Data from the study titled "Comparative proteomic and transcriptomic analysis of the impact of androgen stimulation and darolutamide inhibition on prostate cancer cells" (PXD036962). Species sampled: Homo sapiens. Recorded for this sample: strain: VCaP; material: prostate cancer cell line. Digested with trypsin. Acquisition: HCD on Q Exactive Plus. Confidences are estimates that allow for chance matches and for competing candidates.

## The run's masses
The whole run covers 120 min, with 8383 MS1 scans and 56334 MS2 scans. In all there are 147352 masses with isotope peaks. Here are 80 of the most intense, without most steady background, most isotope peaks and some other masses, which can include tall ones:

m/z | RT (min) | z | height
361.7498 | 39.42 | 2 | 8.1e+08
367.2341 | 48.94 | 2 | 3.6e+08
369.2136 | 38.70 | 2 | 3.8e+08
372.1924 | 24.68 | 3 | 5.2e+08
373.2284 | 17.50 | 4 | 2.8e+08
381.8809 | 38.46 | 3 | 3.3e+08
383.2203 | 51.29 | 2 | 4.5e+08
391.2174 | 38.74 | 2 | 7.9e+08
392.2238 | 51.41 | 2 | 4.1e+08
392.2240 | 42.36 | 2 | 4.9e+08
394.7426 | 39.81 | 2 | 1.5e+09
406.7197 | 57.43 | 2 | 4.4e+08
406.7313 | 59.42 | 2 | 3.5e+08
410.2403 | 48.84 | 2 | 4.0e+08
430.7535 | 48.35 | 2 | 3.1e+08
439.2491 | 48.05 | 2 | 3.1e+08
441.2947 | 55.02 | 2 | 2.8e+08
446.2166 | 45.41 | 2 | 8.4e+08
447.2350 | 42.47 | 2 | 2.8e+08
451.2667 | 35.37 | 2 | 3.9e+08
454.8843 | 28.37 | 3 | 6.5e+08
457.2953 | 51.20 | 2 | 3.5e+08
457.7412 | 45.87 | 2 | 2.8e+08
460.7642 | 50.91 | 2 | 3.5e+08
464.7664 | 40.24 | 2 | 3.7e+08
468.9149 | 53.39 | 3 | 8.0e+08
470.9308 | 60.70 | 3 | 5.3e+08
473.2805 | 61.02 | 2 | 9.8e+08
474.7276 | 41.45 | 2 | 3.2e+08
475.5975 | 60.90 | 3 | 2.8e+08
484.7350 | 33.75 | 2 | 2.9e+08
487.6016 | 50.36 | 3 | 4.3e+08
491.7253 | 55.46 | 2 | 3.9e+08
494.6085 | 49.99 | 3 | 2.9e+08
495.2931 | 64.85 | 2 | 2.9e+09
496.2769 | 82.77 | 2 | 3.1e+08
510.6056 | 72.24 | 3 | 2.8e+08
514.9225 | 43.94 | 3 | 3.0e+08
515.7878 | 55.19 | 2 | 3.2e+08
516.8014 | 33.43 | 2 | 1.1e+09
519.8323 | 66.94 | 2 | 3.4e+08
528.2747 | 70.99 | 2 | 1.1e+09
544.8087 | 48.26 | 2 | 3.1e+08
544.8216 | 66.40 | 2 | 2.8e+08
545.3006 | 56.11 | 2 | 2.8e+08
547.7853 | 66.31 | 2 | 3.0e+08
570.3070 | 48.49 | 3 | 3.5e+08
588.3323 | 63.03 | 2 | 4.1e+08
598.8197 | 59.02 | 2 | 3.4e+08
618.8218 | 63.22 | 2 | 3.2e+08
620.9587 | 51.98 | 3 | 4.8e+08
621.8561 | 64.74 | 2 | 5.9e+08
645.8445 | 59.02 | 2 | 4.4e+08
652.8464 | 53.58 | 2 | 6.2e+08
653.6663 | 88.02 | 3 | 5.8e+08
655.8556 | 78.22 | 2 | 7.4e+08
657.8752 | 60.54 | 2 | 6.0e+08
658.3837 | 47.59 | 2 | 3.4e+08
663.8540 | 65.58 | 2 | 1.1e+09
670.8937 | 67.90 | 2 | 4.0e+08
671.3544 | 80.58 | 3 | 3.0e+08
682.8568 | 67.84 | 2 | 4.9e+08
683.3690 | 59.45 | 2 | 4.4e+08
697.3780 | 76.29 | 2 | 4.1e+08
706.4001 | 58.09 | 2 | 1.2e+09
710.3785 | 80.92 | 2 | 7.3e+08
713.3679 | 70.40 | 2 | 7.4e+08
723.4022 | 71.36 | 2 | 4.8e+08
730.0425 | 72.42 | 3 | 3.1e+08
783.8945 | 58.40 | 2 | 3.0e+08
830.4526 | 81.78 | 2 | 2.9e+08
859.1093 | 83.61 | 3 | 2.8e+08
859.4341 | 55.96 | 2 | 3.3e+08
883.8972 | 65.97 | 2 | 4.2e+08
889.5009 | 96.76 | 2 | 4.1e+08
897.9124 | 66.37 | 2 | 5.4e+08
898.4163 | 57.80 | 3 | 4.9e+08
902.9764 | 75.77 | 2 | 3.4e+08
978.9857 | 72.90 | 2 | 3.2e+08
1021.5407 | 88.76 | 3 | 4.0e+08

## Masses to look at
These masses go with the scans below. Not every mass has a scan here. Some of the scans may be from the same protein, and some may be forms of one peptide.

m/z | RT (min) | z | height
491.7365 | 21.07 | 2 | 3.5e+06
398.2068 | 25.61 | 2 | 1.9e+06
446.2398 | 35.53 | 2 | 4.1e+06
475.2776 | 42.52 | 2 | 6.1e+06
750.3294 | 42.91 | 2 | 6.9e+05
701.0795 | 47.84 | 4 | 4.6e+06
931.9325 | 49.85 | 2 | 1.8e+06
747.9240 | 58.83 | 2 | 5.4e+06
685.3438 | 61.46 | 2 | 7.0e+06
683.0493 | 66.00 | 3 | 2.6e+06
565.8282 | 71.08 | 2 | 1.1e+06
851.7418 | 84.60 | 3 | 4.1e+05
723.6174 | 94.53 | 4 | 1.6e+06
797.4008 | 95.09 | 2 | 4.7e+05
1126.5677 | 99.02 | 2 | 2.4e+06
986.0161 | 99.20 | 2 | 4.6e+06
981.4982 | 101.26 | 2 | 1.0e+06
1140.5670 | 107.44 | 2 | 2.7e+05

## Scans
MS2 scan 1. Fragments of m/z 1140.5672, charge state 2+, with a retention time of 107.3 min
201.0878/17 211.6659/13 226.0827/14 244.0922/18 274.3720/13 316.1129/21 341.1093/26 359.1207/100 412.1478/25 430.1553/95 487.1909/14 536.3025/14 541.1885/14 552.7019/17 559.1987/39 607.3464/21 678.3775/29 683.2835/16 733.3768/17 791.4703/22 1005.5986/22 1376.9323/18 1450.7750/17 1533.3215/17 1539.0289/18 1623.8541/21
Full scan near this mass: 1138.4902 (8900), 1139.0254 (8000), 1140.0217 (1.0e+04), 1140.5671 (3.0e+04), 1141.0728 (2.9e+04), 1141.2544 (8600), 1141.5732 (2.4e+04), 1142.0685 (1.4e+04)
Top hit: (+27.99)-SQDAEVGDGTTSVTLLAAEFLK - 40%
Fragment annotation:
359.1207 → b3
430.1553 → b4
559.1987 → b5
678.3775 → y6
341.1093 → b3-H2O
412.1478 → b4-H2O
1005.5986 → y9
791.4703 → y7
607.3464 → y5
316.1129 → int(DAE)
244.0922 → b2
201.0878 → int(AE)
536.3025 → y4
541.1885 → b5-H2O
226.0827 → b2-H2O

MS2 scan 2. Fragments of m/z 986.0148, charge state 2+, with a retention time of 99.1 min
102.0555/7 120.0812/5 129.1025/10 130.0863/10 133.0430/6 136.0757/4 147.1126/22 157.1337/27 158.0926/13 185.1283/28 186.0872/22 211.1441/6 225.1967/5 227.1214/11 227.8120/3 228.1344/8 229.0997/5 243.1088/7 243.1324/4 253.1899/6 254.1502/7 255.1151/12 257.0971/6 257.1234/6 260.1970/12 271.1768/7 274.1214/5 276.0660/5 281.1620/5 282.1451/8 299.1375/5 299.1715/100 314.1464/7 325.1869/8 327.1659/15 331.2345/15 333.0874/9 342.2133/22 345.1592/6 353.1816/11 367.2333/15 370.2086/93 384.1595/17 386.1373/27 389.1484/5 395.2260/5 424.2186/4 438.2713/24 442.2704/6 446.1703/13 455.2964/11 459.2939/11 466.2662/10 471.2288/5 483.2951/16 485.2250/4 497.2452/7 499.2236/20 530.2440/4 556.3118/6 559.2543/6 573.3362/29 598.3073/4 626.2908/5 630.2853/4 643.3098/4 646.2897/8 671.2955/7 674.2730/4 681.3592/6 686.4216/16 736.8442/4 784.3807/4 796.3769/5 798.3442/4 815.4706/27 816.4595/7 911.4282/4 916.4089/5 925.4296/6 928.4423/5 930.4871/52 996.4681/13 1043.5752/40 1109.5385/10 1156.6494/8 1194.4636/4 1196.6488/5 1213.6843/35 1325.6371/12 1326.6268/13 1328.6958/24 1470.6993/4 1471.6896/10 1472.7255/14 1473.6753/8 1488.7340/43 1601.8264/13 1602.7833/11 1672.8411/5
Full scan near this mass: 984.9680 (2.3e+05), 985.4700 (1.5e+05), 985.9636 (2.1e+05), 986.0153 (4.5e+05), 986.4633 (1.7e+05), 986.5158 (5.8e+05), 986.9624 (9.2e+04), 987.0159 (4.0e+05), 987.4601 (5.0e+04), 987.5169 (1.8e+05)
Top hit: ALNALC(+57.02)DGLIDELNQALK - 99%
Fragment annotation:
299.1715 → b3
370.2086 → b4
930.4871 → y8
1488.7340 → y13
1043.5752 → y9
1213.6843 → y11
573.3362 → y5
185.1283 → b2
815.4706 → y7
157.1337 → a2
1328.6958 → y12
342.2133 → a4
147.1126 → y1
186.0872 → int(NA)
686.4216 → y6
483.2951 → b5
331.2345 → y3
158.0926 → int(NA-CO)
1601.8264 → y14
446.1703 → int(LC(+57.02)DG)
260.1970 → y2
455.2964 → a5
459.2939 → y4
353.1816 → b4-NH3
130.0863 → y1-NH3
466.2662 → b5-NH3
1471.6896 → y13-NH3
129.1025 → y1-H2O
333.0874 → int(C(+57.02)DG)
282.1451 → b3-NH3
228.1344 → int(LN)
1156.6494 → y10
314.1464 → int(NQA)
102.0555 → imm. E
271.1768 → a3
243.1088 → int(NQ)
133.0430 → imm. C(cam)
556.3118 → y5-NH3
442.2704 → y4-NH3
345.1592 → int(ALC(+57.02))
276.0660 → int(C(+57.02)D)
274.1214 → int(LC(+57.02))
1672.8411 → y15
928.4423 → b9
1196.6488 → y11-NH3
626.2908 → b6-NH3
281.1620 → b3-H2O
389.1484 → int(LC(+57.02)D)
243.1324 → int(EL)
911.4282 → b9-NH3
798.3442 → b8-NH3

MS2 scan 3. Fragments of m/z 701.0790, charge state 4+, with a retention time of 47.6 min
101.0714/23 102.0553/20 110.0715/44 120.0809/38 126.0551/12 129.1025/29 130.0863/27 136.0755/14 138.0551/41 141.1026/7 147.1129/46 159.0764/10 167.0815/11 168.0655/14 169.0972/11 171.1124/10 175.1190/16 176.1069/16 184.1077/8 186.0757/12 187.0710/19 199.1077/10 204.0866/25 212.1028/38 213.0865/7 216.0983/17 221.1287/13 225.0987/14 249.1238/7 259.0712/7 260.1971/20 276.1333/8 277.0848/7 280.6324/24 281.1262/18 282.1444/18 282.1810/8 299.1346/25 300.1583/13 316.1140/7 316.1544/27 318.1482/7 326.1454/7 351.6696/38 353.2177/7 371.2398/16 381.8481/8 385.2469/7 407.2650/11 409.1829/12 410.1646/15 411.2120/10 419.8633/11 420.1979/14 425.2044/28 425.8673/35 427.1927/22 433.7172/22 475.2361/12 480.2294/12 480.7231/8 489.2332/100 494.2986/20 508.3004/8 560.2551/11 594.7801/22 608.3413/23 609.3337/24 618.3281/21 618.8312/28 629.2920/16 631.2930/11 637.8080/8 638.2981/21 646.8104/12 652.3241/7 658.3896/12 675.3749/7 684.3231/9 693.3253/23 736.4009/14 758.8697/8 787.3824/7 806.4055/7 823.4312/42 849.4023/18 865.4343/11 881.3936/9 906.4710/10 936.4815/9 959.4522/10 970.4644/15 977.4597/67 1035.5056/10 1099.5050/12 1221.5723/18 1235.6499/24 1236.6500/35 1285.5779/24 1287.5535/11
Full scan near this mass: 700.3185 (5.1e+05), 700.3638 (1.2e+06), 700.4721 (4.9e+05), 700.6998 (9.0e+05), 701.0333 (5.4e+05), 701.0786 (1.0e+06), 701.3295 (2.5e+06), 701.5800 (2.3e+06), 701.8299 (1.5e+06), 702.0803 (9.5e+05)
Top hit: HSTPHAAFQPNSQIGEEM(+15.99)SQNSFIK - 99%
Fragment annotation:
489.2332 → b9²⁺
977.4597 → b9
147.1129 → y1
110.0715 → imm. H
823.4312 → y7
212.1028 → b4²⁺
120.0809 → imm. F
351.6696 → b7²⁺
425.8673 → b12³⁺
129.1025 → y1-H2O
425.2044 → b8²⁺
316.1544 → b6²⁺
130.0863 → y1-NH3
299.1346 → int(PNS)
1285.5779 → y11
280.6324 → b5²⁺
608.3413 → y5
693.3253 → b13-H2O²⁺
101.0714 → imm. Q
427.1927 → int(QPNS)
594.7801 → b11²⁺
638.2981 → b12²⁺
494.2986 → y4
102.0553 → imm. E
260.1971 → y2
187.0710 → int(GE)
281.1262 → int(PNS-H2O)
849.4023 → b8
282.1444 → int(IGE-H2O)
1221.5723 → y11-CH4SO
216.0983 → int(SQ)
629.2920 → b12-H2O²⁺
970.4644 → y8
736.4009 → y6
225.0987 → b2
300.1583 → int(IGE)
1099.5050 → y9
480.2294 → b9-H2O²⁺
407.2650 → y3
560.2551 → b5
631.2930 → b6
171.1124 → int(IG)
159.0764 → int(GE-CO)
1035.5056 → y9-CH4SO
959.4522 → b9-H2O
906.4710 → y8-CH4SO
199.1077 → int(TP)
684.3231 → b7-H2O
480.7231 → b9-NH3²⁺
758.8697 → b14²⁺
276.1333 → int(FQ)
277.0848 → int(EM(+15.99))
326.1454 → b3
806.4055 → y7-NH3
787.3824 → b15²⁺
652.3241 → int(PHAAFQ)
316.1140 → int(GEE)

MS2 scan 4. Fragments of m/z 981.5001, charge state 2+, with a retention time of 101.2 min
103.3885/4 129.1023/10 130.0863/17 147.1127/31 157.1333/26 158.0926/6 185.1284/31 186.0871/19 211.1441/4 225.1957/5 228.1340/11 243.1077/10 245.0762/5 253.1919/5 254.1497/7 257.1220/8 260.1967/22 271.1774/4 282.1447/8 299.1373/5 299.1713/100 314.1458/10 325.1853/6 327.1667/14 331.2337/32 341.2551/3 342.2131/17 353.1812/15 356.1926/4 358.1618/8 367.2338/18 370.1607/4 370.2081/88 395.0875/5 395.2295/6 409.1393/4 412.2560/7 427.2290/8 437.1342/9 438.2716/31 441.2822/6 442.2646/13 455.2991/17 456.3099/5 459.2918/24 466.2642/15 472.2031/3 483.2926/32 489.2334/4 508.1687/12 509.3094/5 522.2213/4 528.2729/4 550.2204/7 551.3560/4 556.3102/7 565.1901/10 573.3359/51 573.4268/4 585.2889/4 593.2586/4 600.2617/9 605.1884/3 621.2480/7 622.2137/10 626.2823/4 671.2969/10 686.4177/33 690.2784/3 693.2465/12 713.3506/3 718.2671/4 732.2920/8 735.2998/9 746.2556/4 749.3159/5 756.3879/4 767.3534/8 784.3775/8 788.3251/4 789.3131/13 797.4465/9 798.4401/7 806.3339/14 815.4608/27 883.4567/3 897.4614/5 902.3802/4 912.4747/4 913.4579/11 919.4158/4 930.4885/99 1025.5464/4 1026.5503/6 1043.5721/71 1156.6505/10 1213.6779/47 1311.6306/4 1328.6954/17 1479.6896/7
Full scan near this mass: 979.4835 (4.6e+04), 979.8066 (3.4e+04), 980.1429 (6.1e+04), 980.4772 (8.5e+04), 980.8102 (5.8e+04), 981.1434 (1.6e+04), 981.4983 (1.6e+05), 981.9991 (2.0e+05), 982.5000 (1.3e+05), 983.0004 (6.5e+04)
Compared with scan 2, the neutral mass is about 9.03 Da lighter. The peaks in common include that scan's y5, y6, y7, y8, y9, y10, y11 and y12. Moved by the same mass: that scan's b9 to 919.4158, y13 to 1479.6896.
Top hit: ALNALC(+47.98)DGLIDELNQALK - 90%
Fragment annotation:
299.1713 → b3
930.4885 → y8
370.2081 → b4
1043.5721 → y9
573.3359 → y5
1213.6779 → y11
686.4177 → y6
483.2926 → b5
331.2337 → y3
185.1284 → b2
147.1127 → y1
815.4608 → y7
157.1333 → a2
459.2918 → y4
260.1967 → y2
186.0871 → int(NA)
342.2131 → a4
1328.6954 → y12
130.0863 → y1-NH3
455.2991 → a5
466.2642 → b5-NH3
353.1812 → b4-NH3
806.3339 → b8
789.3131 → b8-NH3
442.2646 → y4-NH3
913.4579 → y8-NH3
228.1340 → int(LN)
129.1023 → y1-H2O
314.1458 → int(NQA)
1156.6505 → y10
243.1077 → int(NQ)
437.1342 → int(LC(+47.98)DG)
797.4465 → y7-H2O
732.2920 → b7-NH3
358.1618 → int(IDE)
282.1447 → b3-NH3
427.2290 → int(LNQA)
412.2560 → int(LNAL)
556.3102 → y5-NH3
798.4401 → y7-NH3
1479.6896 → y13
1026.5503 → y9-NH3
158.0926 → int(NA-CO)
441.2822 → y4-H2O
749.3159 → b7
245.0762 → int(DE)
919.4158 → b9
356.1926 → int(LNQ)
788.3251 → b8-H2O
912.4747 → y8-H2O
271.1774 → a3
472.2031 → int(DELN)

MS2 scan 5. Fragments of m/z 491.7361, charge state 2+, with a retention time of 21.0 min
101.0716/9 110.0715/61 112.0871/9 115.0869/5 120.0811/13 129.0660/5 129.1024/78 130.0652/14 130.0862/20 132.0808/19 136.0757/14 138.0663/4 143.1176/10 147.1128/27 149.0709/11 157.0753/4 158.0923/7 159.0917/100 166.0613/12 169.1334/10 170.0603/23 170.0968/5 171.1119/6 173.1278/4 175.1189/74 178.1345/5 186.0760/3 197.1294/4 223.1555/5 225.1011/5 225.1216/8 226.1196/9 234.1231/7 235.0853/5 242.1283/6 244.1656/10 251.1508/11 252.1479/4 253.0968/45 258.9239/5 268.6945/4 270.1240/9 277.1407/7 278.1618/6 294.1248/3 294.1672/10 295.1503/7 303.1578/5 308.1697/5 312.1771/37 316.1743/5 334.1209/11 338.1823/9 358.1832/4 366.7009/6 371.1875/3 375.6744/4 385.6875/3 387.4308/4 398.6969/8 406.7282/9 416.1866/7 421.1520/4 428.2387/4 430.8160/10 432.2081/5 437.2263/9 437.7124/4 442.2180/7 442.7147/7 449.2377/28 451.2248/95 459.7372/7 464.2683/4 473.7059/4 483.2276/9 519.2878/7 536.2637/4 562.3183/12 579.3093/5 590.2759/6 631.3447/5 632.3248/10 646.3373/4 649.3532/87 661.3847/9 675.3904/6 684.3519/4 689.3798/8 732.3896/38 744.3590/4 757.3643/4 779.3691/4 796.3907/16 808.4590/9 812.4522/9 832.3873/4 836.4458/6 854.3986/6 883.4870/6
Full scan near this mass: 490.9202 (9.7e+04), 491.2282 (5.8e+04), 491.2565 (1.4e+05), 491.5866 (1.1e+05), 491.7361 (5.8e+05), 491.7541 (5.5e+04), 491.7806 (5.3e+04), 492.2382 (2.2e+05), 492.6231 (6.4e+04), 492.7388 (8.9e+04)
Top hit: WM(+15.99)SLHHR - 99%
Fragment annotation:
159.0917 → imm. W
649.3532 → y5
175.1189 → y1
110.0715 → imm. H
732.3896 → y6-CH4SO
312.1771 → y2
449.2377 → y3
796.3907 → y6
562.3183 → y4
334.1209 → b2
294.1672 → y2-H2O
632.3248 → y5-NH3
112.0871 → imm. R-NH3
483.2276 → p-NH3²⁺
338.1823 → int(SLH)
270.1240 → b2-CH4SO
398.6969 → y6²⁺
158.0923 → y1-NH3
459.7372 → p-CH4SO²⁺
295.1503 → y2-NH3
366.7009 → y6-CH4SO²⁺
432.2081 → y3-NH3
316.1743 → y5-H2O²⁺
631.3447 → y5-H2O
744.3590 → b6-CH4SO
421.1520 → b3
779.3691 → y6-NH3

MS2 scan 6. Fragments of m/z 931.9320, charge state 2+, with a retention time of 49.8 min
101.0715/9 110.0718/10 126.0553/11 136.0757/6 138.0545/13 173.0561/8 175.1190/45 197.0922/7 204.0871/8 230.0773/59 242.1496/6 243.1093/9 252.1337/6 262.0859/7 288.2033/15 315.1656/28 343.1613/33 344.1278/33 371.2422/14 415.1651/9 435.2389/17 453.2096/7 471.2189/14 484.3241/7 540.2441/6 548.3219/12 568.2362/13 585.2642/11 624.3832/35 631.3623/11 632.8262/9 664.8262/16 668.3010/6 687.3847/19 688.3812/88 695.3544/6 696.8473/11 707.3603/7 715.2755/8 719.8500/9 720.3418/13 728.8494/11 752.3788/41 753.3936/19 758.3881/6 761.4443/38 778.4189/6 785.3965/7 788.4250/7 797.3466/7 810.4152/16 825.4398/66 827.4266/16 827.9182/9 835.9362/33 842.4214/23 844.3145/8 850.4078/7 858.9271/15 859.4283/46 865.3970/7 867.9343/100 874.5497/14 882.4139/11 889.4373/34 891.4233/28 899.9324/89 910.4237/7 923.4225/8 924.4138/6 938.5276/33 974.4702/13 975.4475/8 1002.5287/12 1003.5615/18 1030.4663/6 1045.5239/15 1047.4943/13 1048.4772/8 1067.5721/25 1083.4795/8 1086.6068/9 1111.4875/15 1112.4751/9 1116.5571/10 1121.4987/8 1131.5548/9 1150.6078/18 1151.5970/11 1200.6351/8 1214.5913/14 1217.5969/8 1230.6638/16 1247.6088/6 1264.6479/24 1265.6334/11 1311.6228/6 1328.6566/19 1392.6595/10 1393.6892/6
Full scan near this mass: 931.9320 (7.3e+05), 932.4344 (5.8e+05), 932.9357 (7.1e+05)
Top hit: DGGLQNM(+15.99)ELHGMIM(+31.99)LR - 50%; or DGGLQNM(+15.99)ELHGM(+31.99)IMLR - 40%
These differ only in where the modification sits.
Fragment annotation (top candidate):
899.9324 → p-CH4SO²⁺
230.0773 → b3
175.1190 → y1
752.3788 → y6
889.4373 → y7
343.1613 → b4
315.1656 → a4
1111.4875 → b10
288.2033 → y2
471.2189 → b5
568.2362 → b6-NH3
1002.5287 → y8
585.2642 → b6
1392.6595 → y11
110.0718 → imm. H
1131.5548 → y9
101.0715 → imm. Q
923.4225 → p-NH3²⁺
715.2755 → b7-NH3
173.0561 → b2
844.3145 → b8-NH3
453.2096 → b5-H2O
910.4237 → b9-CH4SO
797.3466 → b8-CH4SO
695.3544 → y5
668.3010 → b7-CH4SO

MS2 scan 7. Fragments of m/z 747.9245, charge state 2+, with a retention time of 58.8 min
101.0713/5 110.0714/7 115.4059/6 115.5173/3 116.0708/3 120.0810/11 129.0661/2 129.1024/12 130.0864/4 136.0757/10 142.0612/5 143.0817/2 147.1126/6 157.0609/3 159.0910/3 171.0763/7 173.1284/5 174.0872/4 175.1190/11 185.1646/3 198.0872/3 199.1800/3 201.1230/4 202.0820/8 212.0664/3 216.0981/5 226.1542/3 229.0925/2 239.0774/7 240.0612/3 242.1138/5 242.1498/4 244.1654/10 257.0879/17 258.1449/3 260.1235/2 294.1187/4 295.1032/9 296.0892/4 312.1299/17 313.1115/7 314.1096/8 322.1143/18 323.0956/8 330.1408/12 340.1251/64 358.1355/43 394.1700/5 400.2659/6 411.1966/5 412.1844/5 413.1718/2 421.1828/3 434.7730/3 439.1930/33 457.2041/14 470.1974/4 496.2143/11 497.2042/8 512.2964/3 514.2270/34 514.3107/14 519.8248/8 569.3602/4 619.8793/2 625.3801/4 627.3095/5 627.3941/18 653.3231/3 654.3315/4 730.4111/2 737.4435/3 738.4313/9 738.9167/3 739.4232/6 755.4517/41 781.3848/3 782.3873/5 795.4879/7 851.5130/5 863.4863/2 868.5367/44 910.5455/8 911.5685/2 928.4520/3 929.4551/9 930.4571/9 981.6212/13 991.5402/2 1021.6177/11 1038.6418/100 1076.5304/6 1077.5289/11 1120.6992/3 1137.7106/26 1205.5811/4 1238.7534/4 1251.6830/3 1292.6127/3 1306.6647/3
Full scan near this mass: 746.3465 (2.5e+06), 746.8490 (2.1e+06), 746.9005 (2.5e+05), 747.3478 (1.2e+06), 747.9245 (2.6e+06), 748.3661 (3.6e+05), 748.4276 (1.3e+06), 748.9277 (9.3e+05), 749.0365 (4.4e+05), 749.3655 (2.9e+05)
Top hit: (+27.99)-NNTVGLIQLNRPK - 90%
Fragment annotation:
1038.6418 → y9
340.1251 → b3-H2O
868.5367 → y7
358.1355 → b3
755.4517 → y6
514.2270 → b5
439.1930 → b4-H2O
1137.7106 → y10
627.3941 → y5
257.0879 → b2
457.2041 → b4
514.3107 → y4
981.6212 → y8
330.1408 → a3
129.1024 → y1-H2O
496.2143 → b5-H2O
1021.6177 → y9-NH3
244.1654 → y2
738.4313 → y6-NH3
497.2042 → b5-NH3
519.8248 → y9²⁺
239.0774 → b2-H2O
147.1126 → y1
400.2659 → y3
101.0713 → imm. Q
627.3095 → b6
851.5130 → y7-NH3
216.0981 → int(NT)
173.1284 → int(TV-CO)
569.3602 → y10²⁺
201.1230 → int(TV)
242.1498 → int(IQ)
1238.7534 → y11
130.0864 → y1-NH3
1251.6830 → b11
198.0872 → int(NT-H2O)
240.0612 → b2-NH3
226.1542 → y2-H2O
512.2964 → int(QLNR)
258.1449 → int(TVG)
434.7730 → y7²⁺
738.9167 → p-H2O²⁺
229.0925 → a2
619.8793 → y11²⁺

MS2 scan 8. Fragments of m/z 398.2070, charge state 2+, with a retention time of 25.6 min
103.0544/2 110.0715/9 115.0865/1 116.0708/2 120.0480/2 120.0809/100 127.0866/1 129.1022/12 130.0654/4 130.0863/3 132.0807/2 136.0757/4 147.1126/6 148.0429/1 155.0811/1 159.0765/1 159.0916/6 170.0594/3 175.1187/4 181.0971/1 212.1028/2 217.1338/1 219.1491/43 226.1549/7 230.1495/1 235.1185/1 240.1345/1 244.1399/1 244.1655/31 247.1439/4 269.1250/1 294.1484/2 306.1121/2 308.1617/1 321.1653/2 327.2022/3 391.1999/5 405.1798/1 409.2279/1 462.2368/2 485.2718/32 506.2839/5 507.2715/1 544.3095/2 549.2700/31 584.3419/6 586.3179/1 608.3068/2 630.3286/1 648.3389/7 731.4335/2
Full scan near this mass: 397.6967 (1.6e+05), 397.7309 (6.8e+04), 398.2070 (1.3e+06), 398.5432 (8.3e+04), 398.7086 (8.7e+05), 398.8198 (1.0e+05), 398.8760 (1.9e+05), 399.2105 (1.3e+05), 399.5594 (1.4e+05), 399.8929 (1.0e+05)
Top hit: FVSAM(+15.99)PK - 99%
Fragment annotation:
120.0809 → imm. F
219.1491 → a2
485.2718 → y5-CH4SO
549.2700 → y5
244.1655 → y2
129.1022 → y1-H2O
226.1549 → y2-H2O
648.3389 → y6
584.3419 → y6-CH4SO
147.1126 → y1
391.1999 → y3
247.1439 → b2
327.2022 → y3-CH4SO
130.0863 → y1-NH3
462.2368 → y4
306.1121 → int(SAM(+15.99))
159.0765 → int(SA)
405.1798 → int(VSAM(+15.99))
630.3286 → y6-H2O

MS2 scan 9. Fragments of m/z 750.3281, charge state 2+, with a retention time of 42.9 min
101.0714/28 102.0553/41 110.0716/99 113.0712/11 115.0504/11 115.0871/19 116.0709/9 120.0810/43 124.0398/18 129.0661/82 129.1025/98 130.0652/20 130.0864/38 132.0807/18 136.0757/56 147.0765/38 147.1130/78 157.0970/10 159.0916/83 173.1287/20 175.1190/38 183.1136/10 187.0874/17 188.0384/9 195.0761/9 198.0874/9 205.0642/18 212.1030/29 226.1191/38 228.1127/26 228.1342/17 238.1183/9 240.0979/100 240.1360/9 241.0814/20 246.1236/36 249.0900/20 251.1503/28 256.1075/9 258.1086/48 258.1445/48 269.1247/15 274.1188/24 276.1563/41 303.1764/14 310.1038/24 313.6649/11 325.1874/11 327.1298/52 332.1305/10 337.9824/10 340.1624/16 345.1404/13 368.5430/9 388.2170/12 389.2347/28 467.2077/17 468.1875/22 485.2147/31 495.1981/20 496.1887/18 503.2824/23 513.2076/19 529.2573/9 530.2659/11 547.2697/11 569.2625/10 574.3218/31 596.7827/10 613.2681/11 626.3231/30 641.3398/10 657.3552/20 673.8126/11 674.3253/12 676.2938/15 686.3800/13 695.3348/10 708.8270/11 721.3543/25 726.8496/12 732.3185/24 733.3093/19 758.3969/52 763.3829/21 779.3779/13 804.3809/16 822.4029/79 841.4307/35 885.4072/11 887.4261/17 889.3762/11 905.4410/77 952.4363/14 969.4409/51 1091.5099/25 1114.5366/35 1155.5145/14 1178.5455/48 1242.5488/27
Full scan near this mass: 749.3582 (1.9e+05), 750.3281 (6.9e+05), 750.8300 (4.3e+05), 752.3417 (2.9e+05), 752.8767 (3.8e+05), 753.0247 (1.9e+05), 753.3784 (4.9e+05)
Top hit: EQSWM(+15.99)TM(+15.99)ANLEK - 99%
Fragment annotation:
240.0979 → b2-H2O
129.1025 → y1-H2O
159.0916 → imm. W
822.4029 → y7
147.1130 → y1
905.4410 → y8-CH4SO
327.1298 → b3-H2O
969.4409 → y8
258.1086 → b2
258.1445 → y2-H2O
1178.5455 → y10-CH4SO
102.0553 → a1
276.1563 → y2
130.0864 → y1-NH3
574.3218 → y5
101.0714 → imm. Q
1242.5488 → y10
721.3543 → y6
503.2824 → y4
657.3552 → y6-CH4SO
241.0814 → b2-NH3
513.2076 → b4-H2O
1155.5145 → y9
345.1404 → b3
613.2681 → y10-NH3²⁺
569.2625 → y9-H2O²⁺

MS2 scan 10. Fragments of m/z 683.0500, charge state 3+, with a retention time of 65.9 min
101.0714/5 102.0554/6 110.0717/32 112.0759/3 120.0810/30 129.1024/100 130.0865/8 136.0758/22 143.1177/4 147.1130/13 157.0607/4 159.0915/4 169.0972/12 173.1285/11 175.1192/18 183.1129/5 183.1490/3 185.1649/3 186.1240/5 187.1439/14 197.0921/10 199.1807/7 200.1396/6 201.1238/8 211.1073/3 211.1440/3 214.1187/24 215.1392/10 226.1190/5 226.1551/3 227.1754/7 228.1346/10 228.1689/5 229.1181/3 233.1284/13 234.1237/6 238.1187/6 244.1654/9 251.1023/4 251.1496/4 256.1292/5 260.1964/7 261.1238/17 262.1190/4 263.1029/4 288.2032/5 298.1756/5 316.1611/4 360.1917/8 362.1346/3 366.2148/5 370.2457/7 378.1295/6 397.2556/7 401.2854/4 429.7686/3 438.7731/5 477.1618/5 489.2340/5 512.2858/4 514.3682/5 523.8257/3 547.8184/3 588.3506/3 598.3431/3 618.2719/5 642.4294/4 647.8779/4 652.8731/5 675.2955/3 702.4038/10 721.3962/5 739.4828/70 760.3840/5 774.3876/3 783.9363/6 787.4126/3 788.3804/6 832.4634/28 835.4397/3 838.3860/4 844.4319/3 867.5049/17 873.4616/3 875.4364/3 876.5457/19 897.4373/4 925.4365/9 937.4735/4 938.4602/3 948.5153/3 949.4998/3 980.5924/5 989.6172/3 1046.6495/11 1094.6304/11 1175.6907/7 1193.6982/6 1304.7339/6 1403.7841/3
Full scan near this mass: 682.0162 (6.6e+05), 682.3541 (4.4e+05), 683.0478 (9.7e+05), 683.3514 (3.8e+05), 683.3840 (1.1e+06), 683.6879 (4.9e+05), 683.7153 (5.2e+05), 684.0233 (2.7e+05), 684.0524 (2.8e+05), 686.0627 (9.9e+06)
Top hit: (+27.99)-QVKPYVEEGLHPQIIIR - 60%; or QVK(+27.99)PYVEEGLHPQIIIR - 25%
These differ only in where the modification sits.
Fragment annotation (top candidate):
739.4828 → y6
110.0717 → imm. H
832.4634 → y14²⁺
136.0758 → imm. Y
876.5457 → y7
175.1192 → y1
1046.6495 → y9
228.1346 → a2
702.4038 → y12²⁺
360.1917 → int(PYV)
1175.6907 → y10
370.2457 → y6²⁺
1304.7339 → y11
783.9363 → y13²⁺
102.0554 → imm. E
238.1187 → b2-H2O
652.8731 → y11²⁺
288.2032 → y2
489.2340 → int(PYVE)
101.0714 → imm. Q
438.7731 → y7²⁺
514.3682 → y4
366.2148 → b3-H2O
256.1292 → b2
157.0607 → b1
401.2854 → y3
642.4294 → y5
523.8257 → y9²⁺
989.6172 → y8
588.3506 → y10²⁺
675.2955 → int(PYVEEG)

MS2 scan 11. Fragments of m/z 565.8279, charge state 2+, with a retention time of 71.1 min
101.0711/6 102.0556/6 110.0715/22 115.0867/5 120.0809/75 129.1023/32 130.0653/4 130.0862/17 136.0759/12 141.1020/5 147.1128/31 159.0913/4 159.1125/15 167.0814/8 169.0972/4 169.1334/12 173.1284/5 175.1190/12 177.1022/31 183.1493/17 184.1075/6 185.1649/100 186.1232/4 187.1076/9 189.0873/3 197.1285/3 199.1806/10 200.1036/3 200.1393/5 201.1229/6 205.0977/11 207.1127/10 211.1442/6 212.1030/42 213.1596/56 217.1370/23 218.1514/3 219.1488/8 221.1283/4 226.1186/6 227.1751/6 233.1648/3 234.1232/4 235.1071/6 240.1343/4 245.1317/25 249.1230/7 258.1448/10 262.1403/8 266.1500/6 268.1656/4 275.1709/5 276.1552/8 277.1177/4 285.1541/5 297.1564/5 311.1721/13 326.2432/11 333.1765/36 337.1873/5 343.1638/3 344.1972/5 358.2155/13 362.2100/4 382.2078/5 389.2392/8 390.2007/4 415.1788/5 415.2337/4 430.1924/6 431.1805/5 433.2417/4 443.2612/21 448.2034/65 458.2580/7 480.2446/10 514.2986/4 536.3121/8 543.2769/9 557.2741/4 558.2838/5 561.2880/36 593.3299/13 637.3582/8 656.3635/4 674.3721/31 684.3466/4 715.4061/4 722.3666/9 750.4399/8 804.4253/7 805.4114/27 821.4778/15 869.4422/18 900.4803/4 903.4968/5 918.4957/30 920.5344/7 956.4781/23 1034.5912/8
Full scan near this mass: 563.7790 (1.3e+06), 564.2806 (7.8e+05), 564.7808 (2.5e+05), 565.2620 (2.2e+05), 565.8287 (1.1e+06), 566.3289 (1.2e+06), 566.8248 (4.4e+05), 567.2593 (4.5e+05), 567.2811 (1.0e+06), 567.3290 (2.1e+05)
Top hit: VIIMILN(+0.98)GEK - 99%
Fragment annotation:
185.1649 → a2
448.2034 → y4
213.1596 → b2
561.2880 → y5
333.1765 → y3
129.1023 → y1-H2O
147.1128 → y1
674.3721 → y6
918.4957 → y8
805.4114 → y7
130.0862 → y1-NH3
358.2155 → int(IIM)
326.2432 → b3
258.1448 → y2-H2O
543.2769 → y5-H2O
276.1552 → y2
102.0556 → imm. E
430.1924 → y4-H2O
431.1805 → y4-NH3
415.1788 → int(LN(+0.98)GE)
900.4803 → y8-H2O
656.3635 → y6-H2O

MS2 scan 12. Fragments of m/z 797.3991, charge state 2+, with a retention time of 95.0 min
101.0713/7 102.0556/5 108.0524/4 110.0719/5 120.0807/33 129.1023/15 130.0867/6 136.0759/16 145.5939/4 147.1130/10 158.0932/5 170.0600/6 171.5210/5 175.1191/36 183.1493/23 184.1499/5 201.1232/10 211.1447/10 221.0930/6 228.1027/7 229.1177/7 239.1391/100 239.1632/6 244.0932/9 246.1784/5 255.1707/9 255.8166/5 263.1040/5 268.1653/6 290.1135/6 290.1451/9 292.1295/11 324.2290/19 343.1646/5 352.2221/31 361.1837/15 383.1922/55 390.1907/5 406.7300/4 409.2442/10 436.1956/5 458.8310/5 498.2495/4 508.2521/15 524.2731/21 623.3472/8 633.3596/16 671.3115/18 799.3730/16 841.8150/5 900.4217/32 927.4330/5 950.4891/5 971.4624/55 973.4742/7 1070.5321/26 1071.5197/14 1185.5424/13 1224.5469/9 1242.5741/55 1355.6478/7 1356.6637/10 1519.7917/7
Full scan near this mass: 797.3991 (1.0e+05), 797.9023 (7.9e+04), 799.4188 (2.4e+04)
Top hit: (+27.99)-LPIGDVATQYFADR - 85%
Fragment annotation:
239.1391 → b2
383.1922 → int(PIGD)
1242.5741 → y11
971.4624 → y8
175.1191 → y1
120.0807 → imm. F
900.4217 → y7
352.2221 → b3
1070.5321 → y9
524.2731 → b5
324.2290 → a3
671.3115 → y5
799.3730 → y6
136.0759 → imm. Y
361.1837 → y3
508.2521 → y4
1185.5424 → y10
292.1295 → int(QY)
211.1447 → a2
409.2442 → b4
1224.5469 → y11-H2O
290.1451 → y2
623.3472 → b6
101.0713 → imm. Q
1355.6478 → y12
268.1653 → int(PIG)
158.0932 → y1-NH3

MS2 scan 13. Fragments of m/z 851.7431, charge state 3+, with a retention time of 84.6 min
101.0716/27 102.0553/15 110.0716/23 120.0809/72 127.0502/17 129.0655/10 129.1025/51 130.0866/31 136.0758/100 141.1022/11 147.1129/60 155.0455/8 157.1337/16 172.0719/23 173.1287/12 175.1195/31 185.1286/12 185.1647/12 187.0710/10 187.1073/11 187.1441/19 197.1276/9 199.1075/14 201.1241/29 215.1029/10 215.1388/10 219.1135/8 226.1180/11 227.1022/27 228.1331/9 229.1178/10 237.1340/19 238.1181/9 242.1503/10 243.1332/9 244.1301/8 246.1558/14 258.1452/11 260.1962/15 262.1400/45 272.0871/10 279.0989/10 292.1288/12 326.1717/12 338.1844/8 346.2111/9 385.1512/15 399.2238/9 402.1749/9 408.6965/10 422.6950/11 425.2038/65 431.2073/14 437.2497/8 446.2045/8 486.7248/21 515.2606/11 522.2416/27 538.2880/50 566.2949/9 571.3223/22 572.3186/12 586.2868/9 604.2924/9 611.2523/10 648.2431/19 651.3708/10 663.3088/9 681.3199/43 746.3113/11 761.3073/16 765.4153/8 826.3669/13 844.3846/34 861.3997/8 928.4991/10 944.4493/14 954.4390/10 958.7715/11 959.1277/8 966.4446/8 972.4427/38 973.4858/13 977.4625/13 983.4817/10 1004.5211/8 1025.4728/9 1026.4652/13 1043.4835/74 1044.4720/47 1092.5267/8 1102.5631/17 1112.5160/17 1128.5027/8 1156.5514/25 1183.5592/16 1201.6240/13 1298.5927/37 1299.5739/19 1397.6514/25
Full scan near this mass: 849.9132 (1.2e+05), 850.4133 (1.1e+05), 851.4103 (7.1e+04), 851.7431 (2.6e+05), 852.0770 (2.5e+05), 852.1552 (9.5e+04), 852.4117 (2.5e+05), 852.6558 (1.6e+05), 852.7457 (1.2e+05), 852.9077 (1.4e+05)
Top hit: VHTVEDYQAIVDAEW(+31.99)NILYDK - 90%
Fragment annotation:
136.0758 → imm. Y
1043.4835 → b9
425.2038 → y3
147.1129 → y1
129.1025 → y1-H2O
538.2880 → y4
262.1400 → y2
681.3199 → b6
972.4427 → b8
1298.5927 → y10
844.3846 → b7
130.0866 → y1-NH3
201.1241 → int(TV)
522.2416 → b9²⁺
101.0716 → imm. Q
1156.5514 → b10
1397.6514 → y11
110.0716 → imm. H
486.7248 → b8²⁺
237.1340 → b2
1112.5160 → y8
1183.5592 → y9
157.1337 → int(AI-CO)
102.0553 → imm. E
944.4493 → a8
826.3669 → b7-H2O
1026.4652 → b9-NH3
173.1287 → int(TV-CO)
292.1288 → int(YQ)
185.1286 → int(AI)
187.1073 → int(VD-CO)
422.6950 → b7²⁺
187.0710 → int(DA)
954.4390 → b8-H2O
229.1178 → int(VE)
215.1029 → int(VD)
983.4817 → y7
651.3708 → y5
279.0989 → int(DY)
399.2238 → int(AIVD)
1025.4728 → b9-H2O
566.2949 → b5
228.1331 → int(NI)
663.3088 → b6-H2O
765.4153 → y6
338.1844 → b3
437.2497 → b4
244.1301 → y2-H2O
446.2045 → int(W(+31.99)NI)

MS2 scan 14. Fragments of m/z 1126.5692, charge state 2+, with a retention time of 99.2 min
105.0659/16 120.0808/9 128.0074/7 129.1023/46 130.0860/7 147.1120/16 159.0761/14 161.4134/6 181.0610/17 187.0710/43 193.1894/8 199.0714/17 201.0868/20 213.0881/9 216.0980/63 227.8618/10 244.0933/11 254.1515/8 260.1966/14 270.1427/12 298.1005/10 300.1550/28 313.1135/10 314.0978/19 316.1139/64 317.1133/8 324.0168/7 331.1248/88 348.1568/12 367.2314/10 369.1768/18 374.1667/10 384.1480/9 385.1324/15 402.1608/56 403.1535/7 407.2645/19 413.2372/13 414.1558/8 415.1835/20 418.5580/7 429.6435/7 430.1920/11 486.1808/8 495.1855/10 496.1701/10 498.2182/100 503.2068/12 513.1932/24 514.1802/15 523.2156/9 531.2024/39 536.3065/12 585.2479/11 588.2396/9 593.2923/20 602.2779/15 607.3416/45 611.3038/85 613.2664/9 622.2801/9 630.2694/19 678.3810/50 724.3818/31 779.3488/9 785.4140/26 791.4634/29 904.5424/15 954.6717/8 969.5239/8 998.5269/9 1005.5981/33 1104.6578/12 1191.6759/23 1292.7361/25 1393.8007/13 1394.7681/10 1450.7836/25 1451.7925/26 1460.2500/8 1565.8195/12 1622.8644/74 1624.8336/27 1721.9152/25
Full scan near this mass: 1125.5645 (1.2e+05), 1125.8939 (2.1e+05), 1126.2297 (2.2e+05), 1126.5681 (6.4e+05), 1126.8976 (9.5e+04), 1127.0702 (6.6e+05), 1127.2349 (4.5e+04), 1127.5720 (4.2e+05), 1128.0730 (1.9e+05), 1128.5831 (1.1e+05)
Top hit: SQDAEVGDGTTSVTLLAAEFLK - 99%
Fragment annotation:
331.1248 → b3
1622.8644 → y16
316.1139 → int(DAE)
216.0980 → b2
402.1608 → b4
678.3810 → y6
129.1023 → y1-H2O
607.3416 → y5
187.0710 → int(DA)
531.2024 → b5
1005.5981 → y9
791.4634 → y7
300.1550 → int(AEV)
1292.7361 → y12
1721.9152 → y17
513.1932 → b5-H2O
1191.6759 → y11
201.0868 → int(AE)
415.1835 → int(DAEV)
630.2694 → b6
314.0978 → b3-NH3
407.2645 → y3
199.0714 → b2-NH3
147.1120 → y1
602.2779 → a6
514.1802 → b5-NH3
385.1324 → b4-NH3
904.5424 → y8
260.1966 → y2
159.0761 → int(GT)
1393.8007 → y13
1565.8195 → y15
348.1568 → int(AEF)
1104.6578 → y10
503.2068 → a5
536.3065 → y4
244.0933 → int(QD)
298.1005 → int(DAE-H2O)
313.1135 → b3-H2O
374.1667 → a4
120.0808 → imm. F
384.1480 → b4-H2O
130.0860 → y1-NH3

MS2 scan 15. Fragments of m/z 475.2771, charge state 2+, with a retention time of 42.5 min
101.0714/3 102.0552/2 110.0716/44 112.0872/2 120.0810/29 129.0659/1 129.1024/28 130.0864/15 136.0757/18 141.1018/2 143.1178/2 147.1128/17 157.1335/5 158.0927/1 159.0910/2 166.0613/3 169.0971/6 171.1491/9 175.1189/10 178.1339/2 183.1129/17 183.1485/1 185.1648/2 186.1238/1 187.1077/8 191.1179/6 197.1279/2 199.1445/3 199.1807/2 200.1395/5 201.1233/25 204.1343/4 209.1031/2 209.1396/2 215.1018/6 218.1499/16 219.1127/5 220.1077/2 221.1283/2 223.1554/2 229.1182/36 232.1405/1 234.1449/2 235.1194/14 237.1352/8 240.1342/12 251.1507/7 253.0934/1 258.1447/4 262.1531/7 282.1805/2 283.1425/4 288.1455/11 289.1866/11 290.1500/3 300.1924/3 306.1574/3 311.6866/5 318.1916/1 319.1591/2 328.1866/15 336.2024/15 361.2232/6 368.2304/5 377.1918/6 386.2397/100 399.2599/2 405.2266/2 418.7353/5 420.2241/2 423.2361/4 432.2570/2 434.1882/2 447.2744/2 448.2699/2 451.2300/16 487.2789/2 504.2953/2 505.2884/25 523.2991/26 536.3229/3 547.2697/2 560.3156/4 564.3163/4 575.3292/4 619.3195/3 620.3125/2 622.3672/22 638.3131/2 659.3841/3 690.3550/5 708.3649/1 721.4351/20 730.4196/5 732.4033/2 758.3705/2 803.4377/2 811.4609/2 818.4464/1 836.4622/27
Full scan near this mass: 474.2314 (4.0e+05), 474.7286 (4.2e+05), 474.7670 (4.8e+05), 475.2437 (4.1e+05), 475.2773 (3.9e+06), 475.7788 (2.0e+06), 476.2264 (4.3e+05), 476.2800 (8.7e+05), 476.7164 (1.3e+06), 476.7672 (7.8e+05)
Top hit: LDVVHPAAK - 99%
Fragment annotation:
386.2397 → y4
110.0716 → imm. H
229.1182 → b2
129.1024 → y1-H2O
836.4622 → y8
523.2991 → y5
201.1233 → a2
622.3672 → y6
721.4351 → y7
147.1128 → y1
451.2300 → int(DVVH)
218.1499 → y2
130.0864 → y1-NH3
328.1866 → b3
336.2024 → int(VVH)
235.1194 → int(HP)
240.1342 → int(PAA)
289.1866 → y3
171.1491 → int(VV-CO)
187.1077 → int(DV-CO)
237.1352 → int(VH)
262.1531 → y5²⁺
377.1918 → int(HPAA)
215.1018 → int(DV)
169.0971 → int(PA)
361.2232 → y7²⁺
418.7353 → y8²⁺
368.2304 → y4-H2O
200.1395 → y2-H2O
311.6866 → y6²⁺
564.3163 → b5
536.3229 → a5
199.1445 → int(VV)
300.1924 → a3
306.1574 → int(HPA)
141.1018 → int(PA-CO)
405.2266 → int(VHPA)
209.1396 → int(VH-CO)
732.4033 → b7
803.4377 → b8
818.4464 → y8-H2O

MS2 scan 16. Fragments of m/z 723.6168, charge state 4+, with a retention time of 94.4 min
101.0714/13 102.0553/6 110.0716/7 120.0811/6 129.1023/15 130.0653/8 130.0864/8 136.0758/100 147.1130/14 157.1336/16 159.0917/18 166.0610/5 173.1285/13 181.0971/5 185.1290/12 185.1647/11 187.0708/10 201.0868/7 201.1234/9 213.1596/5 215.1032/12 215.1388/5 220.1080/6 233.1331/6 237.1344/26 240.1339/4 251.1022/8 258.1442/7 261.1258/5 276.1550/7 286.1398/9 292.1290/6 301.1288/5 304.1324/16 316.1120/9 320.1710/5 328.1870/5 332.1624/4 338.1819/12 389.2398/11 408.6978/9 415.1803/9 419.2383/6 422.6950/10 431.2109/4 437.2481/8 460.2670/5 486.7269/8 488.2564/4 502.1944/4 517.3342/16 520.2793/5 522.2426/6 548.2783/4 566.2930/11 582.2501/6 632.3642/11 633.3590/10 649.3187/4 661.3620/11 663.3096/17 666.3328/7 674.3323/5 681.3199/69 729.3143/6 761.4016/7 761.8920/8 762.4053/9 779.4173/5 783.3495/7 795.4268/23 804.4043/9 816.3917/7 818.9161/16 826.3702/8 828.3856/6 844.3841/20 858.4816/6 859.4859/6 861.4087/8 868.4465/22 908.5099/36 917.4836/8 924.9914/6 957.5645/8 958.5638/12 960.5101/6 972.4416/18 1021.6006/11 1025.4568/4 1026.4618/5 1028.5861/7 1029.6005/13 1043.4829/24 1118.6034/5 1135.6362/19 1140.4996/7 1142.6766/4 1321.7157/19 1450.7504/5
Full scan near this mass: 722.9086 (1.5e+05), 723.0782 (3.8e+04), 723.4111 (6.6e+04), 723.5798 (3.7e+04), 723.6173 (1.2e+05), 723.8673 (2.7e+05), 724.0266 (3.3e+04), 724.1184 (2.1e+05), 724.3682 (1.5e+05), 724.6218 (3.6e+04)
Against scan 13, the neutral mass is about 338.23 Da heavier. The peaks in common include that scan's b6, b7, b7²⁺, b8, b8²⁺, b9, b9²⁺ and y1. Moved by the same mass: that scan's y7 to 1321.7157 (y10 here), y8 to 1450.7504 (y11 here).
Top hit: VHTVEDYQAIVDAEWNILYDKLEK - 99%
Fragment annotation:
136.0758 → imm. Y
681.3199 → b6
908.5099 → y7
237.1344 → b2
1043.4829 → b9
795.4268 → y6
868.4465 → y14²⁺
844.3841 → b7
1135.6362 → y9
1321.7157 → y10
159.0917 → imm. W
972.4416 → b8
663.3096 → b6-H2O
157.1336 → int(AI-CO)
818.9161 → y13²⁺
517.3342 → y4
129.1023 → y1-H2O
147.1130 → y1
101.0714 → imm. Q
173.1285 → int(TV-CO)
215.1032 → int(VD)
185.1290 → int(AI)
338.1819 → b3
185.1647 → int(IV-CO)
1021.6006 → y8
632.3642 → y5
661.3620 → y10²⁺
566.2930 → b5
389.2398 → y3
422.6950 → b7²⁺
187.0708 → int(DA)
286.1398 → int(VDA)
415.1803 → int(VDAE)
201.1234 → int(TV)
316.1120 → int(DAE)
130.0864 → y1-NH3
826.3702 → b7-H2O
437.2481 → b4
486.7269 → b8²⁺
258.1442 → y2-H2O
816.3917 → a7
276.1550 → y2
761.4016 → y12²⁺
201.0868 → int(AE)
110.0716 → imm. H
924.9914 → y15²⁺
960.5101 → y16²⁺
292.1290 → int(YQ)
102.0553 → imm. E
419.2383 → b4-H2O
522.2426 → b9²⁺
301.1288 → int(WN)
328.1870 → int(IVD)
1026.4618 → b9-NH3
1450.7504 → y11
213.1596 → int(IV)
520.2793 → int(LYDK)
320.1710 → b3-H2O
1118.6034 → y9-NH3
332.1624 → b6-H2O²⁺
502.1944 → int(DAEW)
548.2783 → b5-H2O

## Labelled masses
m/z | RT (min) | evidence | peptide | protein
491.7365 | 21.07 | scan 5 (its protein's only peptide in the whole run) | WM(+15.99)SLHHR | PAFAH1B3 (rests on one peptide)
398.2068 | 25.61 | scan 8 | FVSAM(+15.99)PK | GAPVD1
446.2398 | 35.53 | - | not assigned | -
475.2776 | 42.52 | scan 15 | LDVVHPAAK | CCT7
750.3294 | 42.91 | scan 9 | EQSWM(+15.99)TM(+15.99)ANLEK | DNAJC21
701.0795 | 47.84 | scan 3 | HSTPHAAFQPNSQIGEEM(+15.99)SQNSFIK | ACIN1
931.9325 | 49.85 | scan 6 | DGGLQNM(+15.99)ELHGMIM(+31.99)LR (site uncertain) | ARCN1
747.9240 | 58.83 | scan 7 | (+27.99)-NNTVGLIQLNRPK | ECHS1
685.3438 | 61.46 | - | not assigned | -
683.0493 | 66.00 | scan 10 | (+27.99)-QVKPYVEEGLHPQIIIR (site uncertain) | CCT7
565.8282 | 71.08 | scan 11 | VIIMILN(+0.98)GEK | COPB1
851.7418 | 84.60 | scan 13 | VHTVEDYQAIVDAEW(+31.99)NILYDK | CCT7
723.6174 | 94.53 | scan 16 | VHTVEDYQAIVDAEWNILYDKLEK | CCT7
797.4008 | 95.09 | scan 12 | (+27.99)-LPIGDVATQYFADR | CCT7
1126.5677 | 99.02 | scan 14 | SQDAEVGDGTTSVTLLAAEFLK | CCT7
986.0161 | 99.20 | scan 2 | ALNALC(+57.02)DGLIDELNQALK | ECHS1
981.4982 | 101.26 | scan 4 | ALNALC(+47.98)DGLIDELNQALK | ECHS1
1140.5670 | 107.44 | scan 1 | (+27.99)-SQDAEVGDGTTSVTLLAAEFLK (only a guess) | CCT7, if the peptide is right

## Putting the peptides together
- Scans 2, 4 and 7: 2 peptides of Enoyl-CoA hydratase, mitochondrial (ECHS1, P30084). These scans cover residues 44-74 of its 290 residues.
- Scans 10, 12, 13, 14, 15 and 16: 6 peptides of T-complex protein 1 subunit eta (CCT7, Q99832). These scans cover residues 69-77, 85-123, 257-280 and 293-306 of its 543 residues. Scan 1 may belong here too.